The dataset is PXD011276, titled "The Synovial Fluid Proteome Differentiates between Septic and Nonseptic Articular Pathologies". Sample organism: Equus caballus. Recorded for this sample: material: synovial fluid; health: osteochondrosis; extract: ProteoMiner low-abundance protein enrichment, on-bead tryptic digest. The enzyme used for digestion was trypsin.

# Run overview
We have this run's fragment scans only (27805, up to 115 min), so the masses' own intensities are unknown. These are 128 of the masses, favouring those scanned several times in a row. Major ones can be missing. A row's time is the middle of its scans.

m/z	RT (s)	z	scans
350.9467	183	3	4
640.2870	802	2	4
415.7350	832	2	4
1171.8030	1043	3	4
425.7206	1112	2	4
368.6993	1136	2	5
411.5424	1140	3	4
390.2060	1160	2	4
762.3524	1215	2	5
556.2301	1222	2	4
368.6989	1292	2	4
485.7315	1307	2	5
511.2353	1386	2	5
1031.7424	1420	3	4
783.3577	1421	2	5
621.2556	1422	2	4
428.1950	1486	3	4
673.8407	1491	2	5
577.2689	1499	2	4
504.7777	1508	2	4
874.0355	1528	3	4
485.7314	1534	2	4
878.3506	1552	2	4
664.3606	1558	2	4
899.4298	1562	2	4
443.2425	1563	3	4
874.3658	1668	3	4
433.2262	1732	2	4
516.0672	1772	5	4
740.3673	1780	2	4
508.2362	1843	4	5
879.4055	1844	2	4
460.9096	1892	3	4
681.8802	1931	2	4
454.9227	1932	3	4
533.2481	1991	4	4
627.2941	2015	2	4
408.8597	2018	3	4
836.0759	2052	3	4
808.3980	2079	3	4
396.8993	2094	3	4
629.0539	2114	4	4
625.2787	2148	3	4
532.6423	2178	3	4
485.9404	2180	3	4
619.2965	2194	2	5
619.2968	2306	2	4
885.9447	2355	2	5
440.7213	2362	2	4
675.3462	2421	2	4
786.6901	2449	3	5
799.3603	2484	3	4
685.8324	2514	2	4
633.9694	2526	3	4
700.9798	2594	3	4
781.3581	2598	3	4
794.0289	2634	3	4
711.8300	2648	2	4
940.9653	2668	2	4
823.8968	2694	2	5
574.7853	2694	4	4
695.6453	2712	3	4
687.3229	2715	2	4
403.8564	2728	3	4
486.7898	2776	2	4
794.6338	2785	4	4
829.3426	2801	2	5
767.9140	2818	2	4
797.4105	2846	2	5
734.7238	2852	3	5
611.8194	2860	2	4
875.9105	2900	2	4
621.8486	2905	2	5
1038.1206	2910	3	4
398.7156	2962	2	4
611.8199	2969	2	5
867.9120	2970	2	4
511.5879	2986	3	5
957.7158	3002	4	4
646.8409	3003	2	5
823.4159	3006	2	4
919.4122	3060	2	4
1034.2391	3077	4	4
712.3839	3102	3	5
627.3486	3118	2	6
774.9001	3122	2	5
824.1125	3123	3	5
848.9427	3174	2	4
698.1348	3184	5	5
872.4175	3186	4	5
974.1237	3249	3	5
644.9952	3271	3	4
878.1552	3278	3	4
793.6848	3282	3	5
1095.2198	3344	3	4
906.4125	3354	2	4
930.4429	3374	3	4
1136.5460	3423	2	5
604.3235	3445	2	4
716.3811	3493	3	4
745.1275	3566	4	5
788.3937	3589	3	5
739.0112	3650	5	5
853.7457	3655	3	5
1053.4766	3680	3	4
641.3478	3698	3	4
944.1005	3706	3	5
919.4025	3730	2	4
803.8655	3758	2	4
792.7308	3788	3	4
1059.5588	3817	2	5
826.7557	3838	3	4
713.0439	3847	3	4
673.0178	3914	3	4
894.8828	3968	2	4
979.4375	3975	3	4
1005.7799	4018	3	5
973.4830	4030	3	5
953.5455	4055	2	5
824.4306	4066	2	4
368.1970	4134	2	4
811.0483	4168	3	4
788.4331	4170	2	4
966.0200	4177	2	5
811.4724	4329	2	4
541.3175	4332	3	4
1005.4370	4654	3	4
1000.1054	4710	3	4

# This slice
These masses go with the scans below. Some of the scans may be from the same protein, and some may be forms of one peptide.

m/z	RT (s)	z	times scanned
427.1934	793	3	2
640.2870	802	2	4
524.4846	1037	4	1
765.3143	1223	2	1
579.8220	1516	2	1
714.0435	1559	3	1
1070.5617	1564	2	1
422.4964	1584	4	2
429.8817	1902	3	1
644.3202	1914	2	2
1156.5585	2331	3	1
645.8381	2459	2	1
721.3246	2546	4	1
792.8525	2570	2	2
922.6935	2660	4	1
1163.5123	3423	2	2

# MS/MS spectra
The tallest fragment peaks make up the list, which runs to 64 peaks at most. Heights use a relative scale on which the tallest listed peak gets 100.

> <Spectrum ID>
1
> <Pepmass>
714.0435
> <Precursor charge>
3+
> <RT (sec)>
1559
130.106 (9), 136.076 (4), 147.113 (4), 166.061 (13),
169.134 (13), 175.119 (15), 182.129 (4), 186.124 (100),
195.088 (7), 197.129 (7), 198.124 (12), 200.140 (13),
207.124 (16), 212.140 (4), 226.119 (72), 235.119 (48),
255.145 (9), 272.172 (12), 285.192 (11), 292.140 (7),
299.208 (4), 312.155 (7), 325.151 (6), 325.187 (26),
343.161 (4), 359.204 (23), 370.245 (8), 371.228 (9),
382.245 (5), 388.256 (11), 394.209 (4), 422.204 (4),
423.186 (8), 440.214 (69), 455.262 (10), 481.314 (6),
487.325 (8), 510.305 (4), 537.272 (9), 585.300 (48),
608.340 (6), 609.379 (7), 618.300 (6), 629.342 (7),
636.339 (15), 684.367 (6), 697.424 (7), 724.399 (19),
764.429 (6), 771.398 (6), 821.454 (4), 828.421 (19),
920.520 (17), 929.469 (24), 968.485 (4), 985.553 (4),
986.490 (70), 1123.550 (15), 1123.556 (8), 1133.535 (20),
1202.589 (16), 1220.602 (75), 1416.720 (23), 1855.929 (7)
Assigned peaks: 169.134: internal-PV-CO | 175.119: y1 | 186.124: internal-GK | 195.088: internal-HG | 197.129: internal-PV | 198.124: internal-PQ-CO | 207.124: internal-PH-CO | 226.119: internal-PQ | 235.119: internal-PH | 255.145: y2-NH3 | 272.172: y2 | 285.192: b3 | 292.140: internal-PHG | 312.155: internal-VDP | 325.187: internal-PQV | 343.161: internal-QVD | 359.204: y3 | 382.245: b4 | 440.214: internal-PQVD | 510.305: b5 | 585.300: y5 | 636.339: internal-PQVDPV | 684.367: y6 | 724.399: b7 | 771.398: y7 | 821.454: b8 | 828.421: y8 | 920.520: b9 | 929.469: y9 | 968.485: y10-H2O | 986.490: y10 | 1123.550: y11 | 1202.589: y12-H2O | 1220.602: y12 | 1416.720: y14 | 1855.929: y18
Candidates:
* VGKPQVDPVPHGTGSVPESPR (secure, 99%)

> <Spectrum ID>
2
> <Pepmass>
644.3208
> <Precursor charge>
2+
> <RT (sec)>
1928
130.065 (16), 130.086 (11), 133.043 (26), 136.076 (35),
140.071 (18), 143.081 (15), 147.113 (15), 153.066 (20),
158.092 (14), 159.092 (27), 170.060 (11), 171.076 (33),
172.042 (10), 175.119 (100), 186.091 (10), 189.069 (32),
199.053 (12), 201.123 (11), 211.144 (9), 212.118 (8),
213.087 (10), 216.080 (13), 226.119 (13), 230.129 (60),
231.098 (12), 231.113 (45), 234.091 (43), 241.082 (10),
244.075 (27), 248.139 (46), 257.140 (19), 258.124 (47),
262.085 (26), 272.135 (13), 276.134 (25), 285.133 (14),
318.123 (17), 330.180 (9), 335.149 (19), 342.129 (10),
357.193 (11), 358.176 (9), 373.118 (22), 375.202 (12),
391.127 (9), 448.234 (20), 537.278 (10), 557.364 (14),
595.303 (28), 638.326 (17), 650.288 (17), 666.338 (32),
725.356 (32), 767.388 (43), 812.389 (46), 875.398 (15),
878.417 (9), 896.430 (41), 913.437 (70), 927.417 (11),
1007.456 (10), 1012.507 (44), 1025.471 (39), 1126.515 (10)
Assigned peaks: 158.092: y1-NH3 | 175.119: y1 | 248.139: a2 | 258.124: b2-H2O | 272.135: y2-NH3 | 276.134: b2 | 357.193: b3-H2O | 358.176: b3-NH3 | 375.202: b3 | 537.278: y4 | 638.326: y5 | 725.356: y6 | 812.389: y7 | 913.437: y8 | 1012.507: y9
Candidates:
* QFVTSSTTFNR (secure, 99%)
Probable second peptide in the scan: C[Carbamidomethyl]TEETAFIC[Carbamidomethyl]R (2+), giving 262.085: b2 | 335.149: y2 | 391.127: b3 | 448.234: y3 | 595.303: y4 | 666.338: y5 | 767.388: y6 | 896.430: y7 | 1025.471: y8 | 1126.515: y9

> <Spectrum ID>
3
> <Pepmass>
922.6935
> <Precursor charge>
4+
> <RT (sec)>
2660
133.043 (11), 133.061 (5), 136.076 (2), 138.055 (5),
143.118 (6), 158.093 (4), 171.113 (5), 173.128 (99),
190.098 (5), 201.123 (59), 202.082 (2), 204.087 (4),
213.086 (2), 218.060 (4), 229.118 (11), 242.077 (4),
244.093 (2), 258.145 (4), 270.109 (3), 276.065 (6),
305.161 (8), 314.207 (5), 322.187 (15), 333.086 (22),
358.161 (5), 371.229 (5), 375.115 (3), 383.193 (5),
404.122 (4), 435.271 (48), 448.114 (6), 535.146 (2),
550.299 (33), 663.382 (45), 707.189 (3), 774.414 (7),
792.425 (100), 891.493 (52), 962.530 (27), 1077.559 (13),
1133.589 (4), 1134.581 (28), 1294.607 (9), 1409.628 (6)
Assigned peaks: 133.043: imm(C(cam)) | 143.118: internal-IG-CO | 158.093: y1-NH3 | 171.113: internal-IG | 173.128: a2 | 201.123: b2 | 202.082: internal-NS | 213.086: internal-PD | 218.060: internal-C[Carbamidomethyl]G | 229.118: internal-EV | 244.093: internal-GDA | 258.145: internal-KE | 270.109: internal-GPD | 276.065: internal-DC[Carbamidomethyl] | 305.161: y2-NH3 | 314.207: b3 | 322.187: y2 | 333.086: internal-DC[Carbamidomethyl]G | 358.161: internal-ELD | 371.229: b4 | 375.115: internal-DGSD | 383.193: internal-IGPD | 404.122: internal-C[Carbamidomethyl]GDA | 435.271: y3 | 448.114: internal-DC[Carbamidomethyl]GD | 550.299: y4 | 663.382: y5 | 774.414: y6-H2O | 792.425: y6 | 891.493: y7 | 962.530: y8 | 1077.559: y9 | 1133.589: b11 | 1134.581: y10 | 1294.607: y11 | 1409.628: y12
Candidates:
* TVIGPDGHKEVTKEVVNSEDGSDC[Carbamidomethyl]GDAVELDLFR (probable, 90%)

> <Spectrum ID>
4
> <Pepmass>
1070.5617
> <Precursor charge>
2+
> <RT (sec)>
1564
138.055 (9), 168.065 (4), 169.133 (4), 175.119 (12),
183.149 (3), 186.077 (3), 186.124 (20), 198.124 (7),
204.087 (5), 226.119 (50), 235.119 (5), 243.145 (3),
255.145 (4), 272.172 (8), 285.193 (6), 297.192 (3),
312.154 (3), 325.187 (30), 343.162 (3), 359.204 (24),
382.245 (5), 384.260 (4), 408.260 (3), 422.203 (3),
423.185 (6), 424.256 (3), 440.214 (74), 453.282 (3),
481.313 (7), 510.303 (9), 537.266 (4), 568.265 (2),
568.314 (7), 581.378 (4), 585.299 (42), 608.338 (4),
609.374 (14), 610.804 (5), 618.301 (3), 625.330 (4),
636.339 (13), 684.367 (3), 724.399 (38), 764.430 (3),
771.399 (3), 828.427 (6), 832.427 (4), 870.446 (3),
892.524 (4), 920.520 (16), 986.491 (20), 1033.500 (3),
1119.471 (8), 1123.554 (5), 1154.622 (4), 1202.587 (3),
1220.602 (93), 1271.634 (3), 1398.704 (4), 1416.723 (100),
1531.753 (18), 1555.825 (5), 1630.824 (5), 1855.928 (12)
Same neutral mass as scan 1, in a different charge state and at about the same time. Recurring here: scan 1's y6, y7, y8, y10, y11, y12, y14 and y18.
Assigned peaks: 175.119: y1 | 186.124: internal-GK | 198.124: internal-PQ-CO | 226.119: internal-PQ | 235.119: internal-PH | 255.145: y2-NH3 | 272.172: y2 | 285.193: b3 | 312.154: internal-VDP | 325.187: internal-PQV | 343.162: internal-QVD | 359.204: y3 | 382.245: b4 | 440.214: internal-PQVD | 453.282: internal-KPQV | 510.303: b5 | 537.266: internal-PQVDP | 581.378: a6 | 585.299: y5 | 609.374: b6 | 610.804: y12++ | 636.339: internal-PQVDPV | 684.367: y6 | 724.399: b7 | 771.399: y7 | 828.427: y8 | 892.524: a9 | 920.520: b9 | 986.491: y10 | 1123.554: y11 | 1154.622: b11 | 1202.587: y12-H2O | 1220.602: y12 | 1398.704: y14-H2O | 1416.723: y14 | 1531.753: y15 | 1555.825: b16 | 1630.824: y16 | 1855.928: y18
Candidates:
* VGKPQVDPVPHGTGSVPESPR (secure, 99%)

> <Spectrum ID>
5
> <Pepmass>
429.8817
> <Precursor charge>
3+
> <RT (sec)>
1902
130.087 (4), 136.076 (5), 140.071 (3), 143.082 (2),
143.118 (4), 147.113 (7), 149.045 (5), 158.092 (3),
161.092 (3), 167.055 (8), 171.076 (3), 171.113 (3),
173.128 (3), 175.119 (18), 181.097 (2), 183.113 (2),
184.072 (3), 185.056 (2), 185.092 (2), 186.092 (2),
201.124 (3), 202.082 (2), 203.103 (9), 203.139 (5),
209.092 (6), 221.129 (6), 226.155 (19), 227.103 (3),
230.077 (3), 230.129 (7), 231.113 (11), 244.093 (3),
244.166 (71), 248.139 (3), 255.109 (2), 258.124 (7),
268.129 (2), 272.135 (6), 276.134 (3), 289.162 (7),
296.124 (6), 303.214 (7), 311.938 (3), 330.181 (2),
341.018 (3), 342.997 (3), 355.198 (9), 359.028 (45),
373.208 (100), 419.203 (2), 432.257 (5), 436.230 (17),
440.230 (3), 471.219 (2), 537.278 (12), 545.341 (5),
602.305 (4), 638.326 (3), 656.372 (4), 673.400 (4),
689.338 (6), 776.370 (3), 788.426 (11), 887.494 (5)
Same neutral mass as scan 2, in a different charge state and at about the same time. Recurring here: scan 2's b2, y1, y4 and y5.
Assigned peaks: 158.092: y1-NH3 | 175.119: y1 | 248.139: a2 | 258.124: b2-H2O | 272.135: y2-NH3 | 276.134: b2 | 289.162: y2 | 419.203: y3-NH3 | 436.230: y3 | 537.278: y4 | 638.326: y5
Candidates:
* QFVTSSTTFNR (secure, 99%)

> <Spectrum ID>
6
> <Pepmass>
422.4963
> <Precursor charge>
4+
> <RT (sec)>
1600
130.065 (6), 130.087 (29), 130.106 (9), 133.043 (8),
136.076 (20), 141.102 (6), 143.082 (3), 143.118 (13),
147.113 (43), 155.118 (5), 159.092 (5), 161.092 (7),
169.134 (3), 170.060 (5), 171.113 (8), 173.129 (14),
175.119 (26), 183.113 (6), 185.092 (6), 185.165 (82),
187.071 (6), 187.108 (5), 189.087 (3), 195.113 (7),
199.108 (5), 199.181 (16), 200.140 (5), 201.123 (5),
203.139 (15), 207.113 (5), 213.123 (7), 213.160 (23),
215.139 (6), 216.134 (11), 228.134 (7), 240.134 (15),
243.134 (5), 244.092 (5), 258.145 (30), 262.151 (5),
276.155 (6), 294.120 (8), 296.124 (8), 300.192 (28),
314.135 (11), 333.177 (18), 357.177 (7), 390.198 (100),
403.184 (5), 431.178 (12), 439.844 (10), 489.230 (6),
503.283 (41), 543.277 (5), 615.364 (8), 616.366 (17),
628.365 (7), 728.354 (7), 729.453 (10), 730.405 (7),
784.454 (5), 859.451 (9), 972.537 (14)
Assigned peaks: 130.087: y1-NH3 | 143.118: internal-IG-CO | 147.113: y1 | 161.092: internal-TS-CO | 171.113: internal-IG | 173.129: internal-VT-CO | 183.113: internal-VT-H2O | 185.165: a2 | 187.071: internal-GE | 189.087: internal-TS | 201.123: internal-VT | 213.160: b2 | 215.139: internal-EL-CO | 216.134: internal-SK | 228.134: internal-IGG | 243.134: internal-EL | 244.092: internal-GGE | 258.145: y2-H2O | 276.155: y2 | 333.177: y3 | 357.177: internal-IGGE | 390.198: y4 | 503.283: y5 | 616.366: y6 | 729.453: y7
Candidates:
* LVTSKGDKELLIGGEK (secure, 99%)

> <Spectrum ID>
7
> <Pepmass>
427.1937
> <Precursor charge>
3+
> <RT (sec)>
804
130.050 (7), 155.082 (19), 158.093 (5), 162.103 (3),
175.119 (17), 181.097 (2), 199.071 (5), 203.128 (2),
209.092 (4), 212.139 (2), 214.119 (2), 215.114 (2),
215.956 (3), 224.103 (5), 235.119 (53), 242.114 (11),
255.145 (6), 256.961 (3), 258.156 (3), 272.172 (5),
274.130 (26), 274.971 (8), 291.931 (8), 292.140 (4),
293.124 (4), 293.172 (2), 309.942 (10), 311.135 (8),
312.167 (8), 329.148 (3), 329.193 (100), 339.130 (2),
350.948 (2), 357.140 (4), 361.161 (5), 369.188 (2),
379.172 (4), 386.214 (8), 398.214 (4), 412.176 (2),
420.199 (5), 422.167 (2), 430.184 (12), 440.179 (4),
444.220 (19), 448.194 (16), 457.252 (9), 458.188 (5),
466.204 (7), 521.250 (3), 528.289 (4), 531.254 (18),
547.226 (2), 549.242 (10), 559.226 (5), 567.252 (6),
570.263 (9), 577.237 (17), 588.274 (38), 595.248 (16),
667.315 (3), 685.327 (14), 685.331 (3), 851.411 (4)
Assigned peaks: 155.082: internal-PG | 158.093: y1-NH3 | 175.119: y1 | 224.103: internal-PGS-H2O | 235.119: b2 | 242.114: internal-PGS | 255.145: y2-NH3 | 272.172: y2 | 274.130: b3-H2O | 292.140: b3 | 312.167: y3-NH3 | 329.148: internal-PGSS | 329.193: y3 | 357.140: internal-PGSD | 361.161: b4-H2O | 379.172: b4 | 444.220: y4 | 448.194: b5-H2O | 458.188: internal-PGSSE | 466.204: b5 | 531.254: y5 | 567.252: a6 | 570.263: y6-H2O | 577.237: b6-H2O | 588.274: y6 | 595.248: b6 | 667.315: y7-H2O | 685.327: y7
Candidates:
* HPGSSEPGSDGPR (secure, 99%)

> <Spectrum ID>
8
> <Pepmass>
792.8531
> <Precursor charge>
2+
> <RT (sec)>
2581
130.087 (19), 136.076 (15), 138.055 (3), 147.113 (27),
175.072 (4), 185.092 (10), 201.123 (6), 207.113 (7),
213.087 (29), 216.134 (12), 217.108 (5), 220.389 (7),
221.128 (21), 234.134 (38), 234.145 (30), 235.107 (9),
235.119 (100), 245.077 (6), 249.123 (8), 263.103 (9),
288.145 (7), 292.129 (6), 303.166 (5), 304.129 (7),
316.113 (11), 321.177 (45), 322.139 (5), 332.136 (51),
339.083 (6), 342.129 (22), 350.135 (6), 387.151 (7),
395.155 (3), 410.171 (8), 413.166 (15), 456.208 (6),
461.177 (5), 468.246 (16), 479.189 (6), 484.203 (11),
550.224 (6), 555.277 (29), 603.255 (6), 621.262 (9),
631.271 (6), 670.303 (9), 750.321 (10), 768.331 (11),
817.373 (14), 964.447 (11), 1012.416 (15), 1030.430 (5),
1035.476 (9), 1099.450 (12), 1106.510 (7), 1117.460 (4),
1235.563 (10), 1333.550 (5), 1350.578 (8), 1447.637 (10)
Assigned peaks: 130.087: y1-NH3 | 147.113: y1 | 175.072: internal-SS | 185.092: internal-PD-CO | 207.113: internal-SF-CO | 213.087: internal-PD | 216.134: y2-H2O | 217.108: b2-H2O | 234.145: y2 | 235.107: internal-SF | 235.119: b2 | 245.077: internal-DE | 263.103: internal-FD | 303.166: y3-H2O | 304.129: internal-SFS-H2O | 316.113: internal-DEA | 321.177: y3 | 322.139: internal-SFS | 332.136: b3-H2O | 342.129: internal-PDE | 350.135: internal-FDS | 387.151: internal-DEAA | 410.171: internal-FFD | 413.166: internal-PDEA | 461.177: b4-H2O | 468.246: y4 | 479.189: b4 | 484.203: internal-PDEAA | 550.224: b5 | 555.277: y5 | 603.255: b6-H2O | 621.262: b6 | 631.271: internal-PDEAAF | 670.303: y6 | 750.321: b7-H2O | 768.331: b7 | 817.373: y7 | 964.447: y8 | 1012.416: b9-H2O | 1030.430: b9 | 1035.476: y9 | 1099.450: b10-H2O | 1106.510: y10 | 1117.460: b10 | 1235.563: y11 | 1333.550: b12-H2O | 1350.578: y12 | 1447.637: y13
Candidates:
* HPDEAAFFDSFSSK (secure, 99%)

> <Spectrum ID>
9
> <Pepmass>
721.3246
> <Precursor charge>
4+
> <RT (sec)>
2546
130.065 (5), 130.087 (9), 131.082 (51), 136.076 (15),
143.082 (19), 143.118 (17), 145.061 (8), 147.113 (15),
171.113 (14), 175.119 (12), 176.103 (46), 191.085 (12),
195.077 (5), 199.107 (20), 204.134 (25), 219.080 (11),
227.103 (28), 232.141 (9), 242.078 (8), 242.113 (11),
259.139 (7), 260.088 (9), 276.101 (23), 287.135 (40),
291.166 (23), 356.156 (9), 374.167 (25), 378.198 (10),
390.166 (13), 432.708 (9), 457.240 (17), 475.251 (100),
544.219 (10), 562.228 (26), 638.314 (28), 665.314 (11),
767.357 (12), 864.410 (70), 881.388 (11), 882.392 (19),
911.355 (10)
Assigned peaks: 130.087: y1-NH3 | 131.082: a1 | 136.076: imm(Y) | 143.118: internal-GL-CO | 145.061: internal-GS | 147.113: y1 | 171.113: internal-GL | 191.085: internal-SM-CO | 199.107: internal-PE-CO | 204.134: y2 | 219.080: internal-SM | 227.103: internal-PE | 242.078: internal-GSD-H2O | 259.139: a2 | 260.088: internal-GSD | 276.101: internal-SMG | 287.135: b2 | 291.166: y3 | 356.156: b3-H2O | 374.167: b3 | 378.198: y4 | 390.166: internal-PEY | 432.708: y8++ | 457.240: y5-H2O | 475.251: y5 | 544.219: b5-H2O | 562.228: b5 | 638.314: y6 | 767.357: y7 | 864.410: y8
Candidates:
* [Carbamidomethyl]-TQSMGLGSDGFTDSHHFGVPEYPSSGK (uncertain, 40%)

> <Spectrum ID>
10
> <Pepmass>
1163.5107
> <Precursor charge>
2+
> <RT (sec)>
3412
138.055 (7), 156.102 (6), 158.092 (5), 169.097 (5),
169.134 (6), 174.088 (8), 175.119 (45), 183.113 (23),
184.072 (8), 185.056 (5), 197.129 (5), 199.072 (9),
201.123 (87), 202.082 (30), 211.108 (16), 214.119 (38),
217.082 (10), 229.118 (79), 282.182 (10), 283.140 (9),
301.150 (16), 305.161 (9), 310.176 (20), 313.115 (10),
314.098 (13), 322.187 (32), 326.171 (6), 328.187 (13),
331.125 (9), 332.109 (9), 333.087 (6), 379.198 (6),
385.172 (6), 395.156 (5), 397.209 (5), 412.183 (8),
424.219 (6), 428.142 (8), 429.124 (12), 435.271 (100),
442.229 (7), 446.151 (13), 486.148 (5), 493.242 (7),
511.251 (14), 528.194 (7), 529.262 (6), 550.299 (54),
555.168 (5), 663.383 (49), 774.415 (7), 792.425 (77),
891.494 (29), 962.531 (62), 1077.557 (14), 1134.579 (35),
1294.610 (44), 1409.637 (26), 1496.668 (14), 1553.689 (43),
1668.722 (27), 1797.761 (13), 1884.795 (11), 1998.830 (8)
Against scan 3, this peptide measures about 1361.74 Da lighter. Recurring here: that scan's y5, y6, y7, y8, y9, y10, y11 and y12.
Assigned peaks: 158.092: y1-NH3 | 174.088: internal-NS-CO | 175.119: y1 | 184.072: internal-NS-H2O | 199.072: internal-SE-H2O | 201.123: a2 | 202.082: internal-NS | 211.108: b2-H2O | 214.119: internal-VN | 217.082: internal-SE | 229.118: b2 | 283.140: internal-VNS-H2O | 301.150: internal-VNS | 305.161: y2-NH3 | 310.176: b3-H2O | 313.115: internal-NSE-H2O | 314.098: internal-SED-H2O | 322.187: y2 | 328.187: b3 | 331.125: internal-NSE | 332.109: internal-SED | 333.087: internal-DC[Carbamidomethyl]G | 424.219: b4-H2O | 435.271: y3 | 442.229: b4 | 446.151: internal-NSED | 511.251: b5-H2O | 529.262: b5 | 550.299: y4 | 663.383: y5 | 774.415: y6-H2O | 792.425: y6 | 891.494: y7 | 962.531: y8 | 1077.557: y9 | 1134.579: y10 | 1294.610: y11 | 1409.637: y12 | 1496.668: y13 | 1553.689: y14 | 1668.722: y15 | 1797.761: y16 | 1884.795: y17 | 1998.830: y18
Candidates:
* EVVNSEDGSDC[Carbamidomethyl]GDAVELDLFR (secure, 99%)

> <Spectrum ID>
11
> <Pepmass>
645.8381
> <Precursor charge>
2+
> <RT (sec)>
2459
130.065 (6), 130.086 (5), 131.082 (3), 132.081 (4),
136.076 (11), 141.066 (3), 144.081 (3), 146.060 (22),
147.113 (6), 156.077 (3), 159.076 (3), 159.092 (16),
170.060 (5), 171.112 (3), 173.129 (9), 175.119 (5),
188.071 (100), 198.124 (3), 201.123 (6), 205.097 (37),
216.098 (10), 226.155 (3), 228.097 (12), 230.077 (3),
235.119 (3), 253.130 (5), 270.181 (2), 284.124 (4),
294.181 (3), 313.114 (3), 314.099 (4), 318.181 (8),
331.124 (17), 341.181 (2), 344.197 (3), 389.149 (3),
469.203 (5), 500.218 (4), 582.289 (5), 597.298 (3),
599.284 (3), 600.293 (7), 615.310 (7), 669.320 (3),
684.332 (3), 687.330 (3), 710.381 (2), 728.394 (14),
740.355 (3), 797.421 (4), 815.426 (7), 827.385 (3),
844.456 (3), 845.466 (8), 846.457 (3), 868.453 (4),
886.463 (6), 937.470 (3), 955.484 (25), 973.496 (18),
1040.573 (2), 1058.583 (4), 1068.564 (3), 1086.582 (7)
Assigned peaks: 159.092: imm(W) | 205.097: y1 | 226.155: b2 | 318.181: y2 | 597.298: b7-H2O | 615.310: b7 | 710.381: b8-H2O | 728.394: b8 | 797.421: b9-H2O | 815.426: b9 | 868.453: b10-H2O | 886.463: b10 | 955.484: b11-H2O | 973.496: b11 | 1058.583: a12 | 1068.564: b12-H2O | 1086.582: b12
Candidates:
* KPGSSGTLSASIW (secure, 99%)

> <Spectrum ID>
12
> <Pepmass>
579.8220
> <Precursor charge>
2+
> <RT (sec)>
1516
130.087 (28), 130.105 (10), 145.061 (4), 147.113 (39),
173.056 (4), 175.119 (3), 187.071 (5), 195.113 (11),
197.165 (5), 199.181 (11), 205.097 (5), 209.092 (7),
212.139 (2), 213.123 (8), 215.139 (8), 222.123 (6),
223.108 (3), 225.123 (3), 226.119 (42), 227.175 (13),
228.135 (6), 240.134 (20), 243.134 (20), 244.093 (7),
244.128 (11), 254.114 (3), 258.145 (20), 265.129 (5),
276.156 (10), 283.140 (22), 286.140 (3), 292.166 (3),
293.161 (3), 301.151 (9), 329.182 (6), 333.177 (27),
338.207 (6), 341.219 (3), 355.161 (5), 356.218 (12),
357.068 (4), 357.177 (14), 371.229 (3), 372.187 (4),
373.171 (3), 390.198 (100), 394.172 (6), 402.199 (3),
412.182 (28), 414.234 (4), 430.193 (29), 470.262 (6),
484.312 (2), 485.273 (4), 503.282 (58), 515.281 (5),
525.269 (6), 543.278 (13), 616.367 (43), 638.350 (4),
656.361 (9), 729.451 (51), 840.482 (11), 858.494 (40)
Against scan 6, the neutral mass is about 528.33 Da lighter. Recurring here: that scan's y1, y2, y3, y4, y5, y6 and y7.
Assigned peaks: 130.087: y1-NH3 | 145.061: a2 | 147.113: y1 | 173.056: b2 | 187.071: internal-GE | 199.181: internal-LL-CO | 215.139: internal-EL-CO | 225.123: internal-EL-H2O | 227.175: internal-LL | 228.135: internal-IGG | 243.134: internal-EL | 244.093: internal-GGE | 244.128: internal-DK | 258.145: y2-H2O | 276.156: y2 | 283.140: b3-H2O | 301.151: b3 | 333.177: y3 | 338.207: internal-ELL-H2O | 341.219: internal-LIGG | 356.218: internal-ELL | 357.177: internal-IGGE | 371.229: internal-KEL | 372.187: y4-H2O | 373.171: y4-NH3 | 390.198: y4 | 402.199: a4 | 412.182: b4-H2O | 430.193: b4 | 484.312: internal-KELL | 485.273: y5-H2O | 503.282: y5 | 515.281: a5 | 525.269: b5-H2O | 543.278: b5 | 616.367: y6 | 638.350: b6-H2O | 656.361: b6 | 729.451: y7 | 840.482: y8-H2O | 858.494: y8
Candidates:
* GDKELLIGGEK (secure, 99%)

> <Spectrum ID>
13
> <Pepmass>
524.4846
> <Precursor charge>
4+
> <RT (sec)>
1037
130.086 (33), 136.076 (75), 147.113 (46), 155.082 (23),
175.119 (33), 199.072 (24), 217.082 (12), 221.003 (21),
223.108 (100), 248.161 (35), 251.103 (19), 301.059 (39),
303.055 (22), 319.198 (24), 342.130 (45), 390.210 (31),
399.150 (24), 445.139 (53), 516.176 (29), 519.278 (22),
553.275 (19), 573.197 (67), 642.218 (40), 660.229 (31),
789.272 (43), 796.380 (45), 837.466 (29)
Assigned peaks: 130.086: y1-NH3 | 147.113: y1 | 155.082: b2-CH4SO | 199.072: internal-SE-H2O | 217.082: internal-SE | 248.161: y2 | 319.198: y3 | 342.130: internal-PED | 399.150: internal-GPED | 445.139: b4 | 516.176: b5 | 519.278: internal-PRGAH | 573.197: b6 | 642.218: b7-H2O | 660.229: b7 | 789.272: b8 | 837.466: y8
Candidates:
* M[Oxidation]AD[Dehydrated]EAGSEAGPEDPRGAHATK (outside chance, 10%)
* M[Oxidation]ADE[Dehydrated]AGSEAGPEDPRGAHATK (outside chance, 10%)
* M[Oxidation]ADEAGSEAGPED[Dehydrated]PRGAHATK (outside chance, 5%)
* M[Oxidation]ADEAGS[Dehydrated]EAGPEDPRGAHATK (outside chance, 5%)
The fragments leave the site open.

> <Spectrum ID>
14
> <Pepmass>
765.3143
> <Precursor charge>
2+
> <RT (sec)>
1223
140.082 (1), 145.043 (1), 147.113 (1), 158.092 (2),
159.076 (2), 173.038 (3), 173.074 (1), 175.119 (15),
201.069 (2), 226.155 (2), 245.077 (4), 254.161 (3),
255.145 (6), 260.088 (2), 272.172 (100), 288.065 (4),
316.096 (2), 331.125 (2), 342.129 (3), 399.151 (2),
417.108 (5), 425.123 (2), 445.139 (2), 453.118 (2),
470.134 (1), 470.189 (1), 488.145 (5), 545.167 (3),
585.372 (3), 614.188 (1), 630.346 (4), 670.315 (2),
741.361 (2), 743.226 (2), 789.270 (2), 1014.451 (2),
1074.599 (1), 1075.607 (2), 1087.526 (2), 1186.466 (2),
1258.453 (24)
Assigned peaks: 158.092: y1-NH3 | 175.119: y1 | 201.069: b2-H2O | 245.077: internal-ED | 254.161: y2-H2O | 255.145: y2-NH3 | 272.172: y2 | 316.096: b3 | 342.129: internal-PED | 399.151: internal-GPED | 445.139: b4 | 670.315: y6 | 789.270: b8 | 1014.451: y10 | 1258.453: b13
Candidates:
* M[Oxidation]AD[Dehydrated]EAGSEAGPEDPR (favoured, 65%)
* M[Oxidation]ADE[Dehydrated]AGSEAGPEDPR (outside chance, 20%)
The fragments leave the site open.

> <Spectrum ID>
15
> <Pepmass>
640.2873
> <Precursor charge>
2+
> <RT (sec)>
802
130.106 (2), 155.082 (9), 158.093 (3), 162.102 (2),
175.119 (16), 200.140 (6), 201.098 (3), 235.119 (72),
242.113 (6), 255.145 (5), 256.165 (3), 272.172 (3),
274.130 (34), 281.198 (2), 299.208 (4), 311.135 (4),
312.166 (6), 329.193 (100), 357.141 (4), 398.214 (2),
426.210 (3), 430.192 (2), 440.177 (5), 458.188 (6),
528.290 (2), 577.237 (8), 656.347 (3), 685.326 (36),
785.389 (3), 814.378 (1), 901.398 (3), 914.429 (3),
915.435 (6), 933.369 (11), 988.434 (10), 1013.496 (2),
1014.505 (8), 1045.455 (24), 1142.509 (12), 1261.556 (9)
Same neutral mass as scan 7, at another charge and at about the same time. The peaks in common include that scan's b2, y1, y2, y3 and y7.
Assigned peaks: 155.082: internal-PG | 158.093: y1-NH3 | 175.119: y1 | 235.119: b2 | 242.113: internal-PGS | 255.145: y2-NH3 | 272.172: y2 | 274.130: b3-H2O | 312.166: y3-NH3 | 329.193: y3 | 357.141: internal-PGSD | 426.210: y4-H2O | 458.188: internal-PGSSE | 577.237: b6-H2O | 685.326: y7 | 901.398: y9 | 933.369: b10-H2O | 988.434: y10 | 1045.455: y11 | 1142.509: y12
Candidates:
* HPGSSEPGSDGPR (secure, 99%)

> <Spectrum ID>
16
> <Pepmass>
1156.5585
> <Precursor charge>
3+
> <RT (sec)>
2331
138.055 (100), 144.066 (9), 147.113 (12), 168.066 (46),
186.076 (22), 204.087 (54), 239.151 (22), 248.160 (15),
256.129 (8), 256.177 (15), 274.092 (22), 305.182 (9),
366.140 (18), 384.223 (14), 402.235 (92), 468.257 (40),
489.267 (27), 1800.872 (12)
Assigned peaks: 147.113: y1 | 239.151: b2-NH3 | 248.160: y2 | 256.129: internal-PGT | 256.177: b2 | 305.182: y3 | 384.223: y4-H2O | 402.235: y4 | 468.257: b4 | 489.267: y5 | 1800.872: b17
Candidates:
* VRPDSSGHGNTRPINPDWGTFEEVSGSVSPGTK (probable, 90%)

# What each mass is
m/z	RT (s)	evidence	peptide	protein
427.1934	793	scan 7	HPGSSEPGSDGPR	FGA
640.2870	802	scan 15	HPGSSEPGSDGPR	FGA
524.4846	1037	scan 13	M[Oxidation]AD[Dehydrated]EAGSEAGPEDPRGAHATK (only a guess)	FGA, if the peptide is right
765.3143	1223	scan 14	M[Oxidation]AD[Dehydrated]EAGSEAGPEDPR (uncertain)	FGA, if the peptide is right
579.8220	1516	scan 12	GDKELLIGGEK	FGA
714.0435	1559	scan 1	VGKPQVDPVPHGTGSVPESPR	FGA
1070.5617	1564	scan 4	VGKPQVDPVPHGTGSVPESPR	FGA
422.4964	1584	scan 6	LVTSKGDKELLIGGEK	FGA
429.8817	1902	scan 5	QFVTSSTTFNR	FGA
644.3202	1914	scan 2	QFVTSSTTFNR	FGA
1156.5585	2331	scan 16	VRPDSSGHGNTRPINPDWGTFEEVSGSVSPGTK	FGA
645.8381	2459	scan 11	KPGSSGTLSASIW	FGA
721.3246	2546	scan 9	[Carbamidomethyl]-TQSMGLGSDGFTDSHHFGVPEYPSSGK (only a guess)	FGA, if the peptide is right
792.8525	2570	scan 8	HPDEAAFFDSFSSK	FGA
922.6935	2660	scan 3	TVIGPDGHKEVTKEVVNSEDGSDC[Carbamidomethyl]GDAVELDLFR	FGA
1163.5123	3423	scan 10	EVVNSEDGSDC[Carbamidomethyl]GDAVELDLFR	FGA

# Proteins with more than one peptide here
- Scans 1, 2, 3, 4, 5, 6, 7, 8, 10, 11, 12, 15 and 16: 10 peptides of Fibrinogen alpha chain (FGA, A0A3Q2HTG2). These scans cover residues 264-284, 347-359, 412-424, 499-531, 539-554, 574-607, 622-635 and 669-679 of its 733 residues. Scans 9, 13 and 14 may belong here too.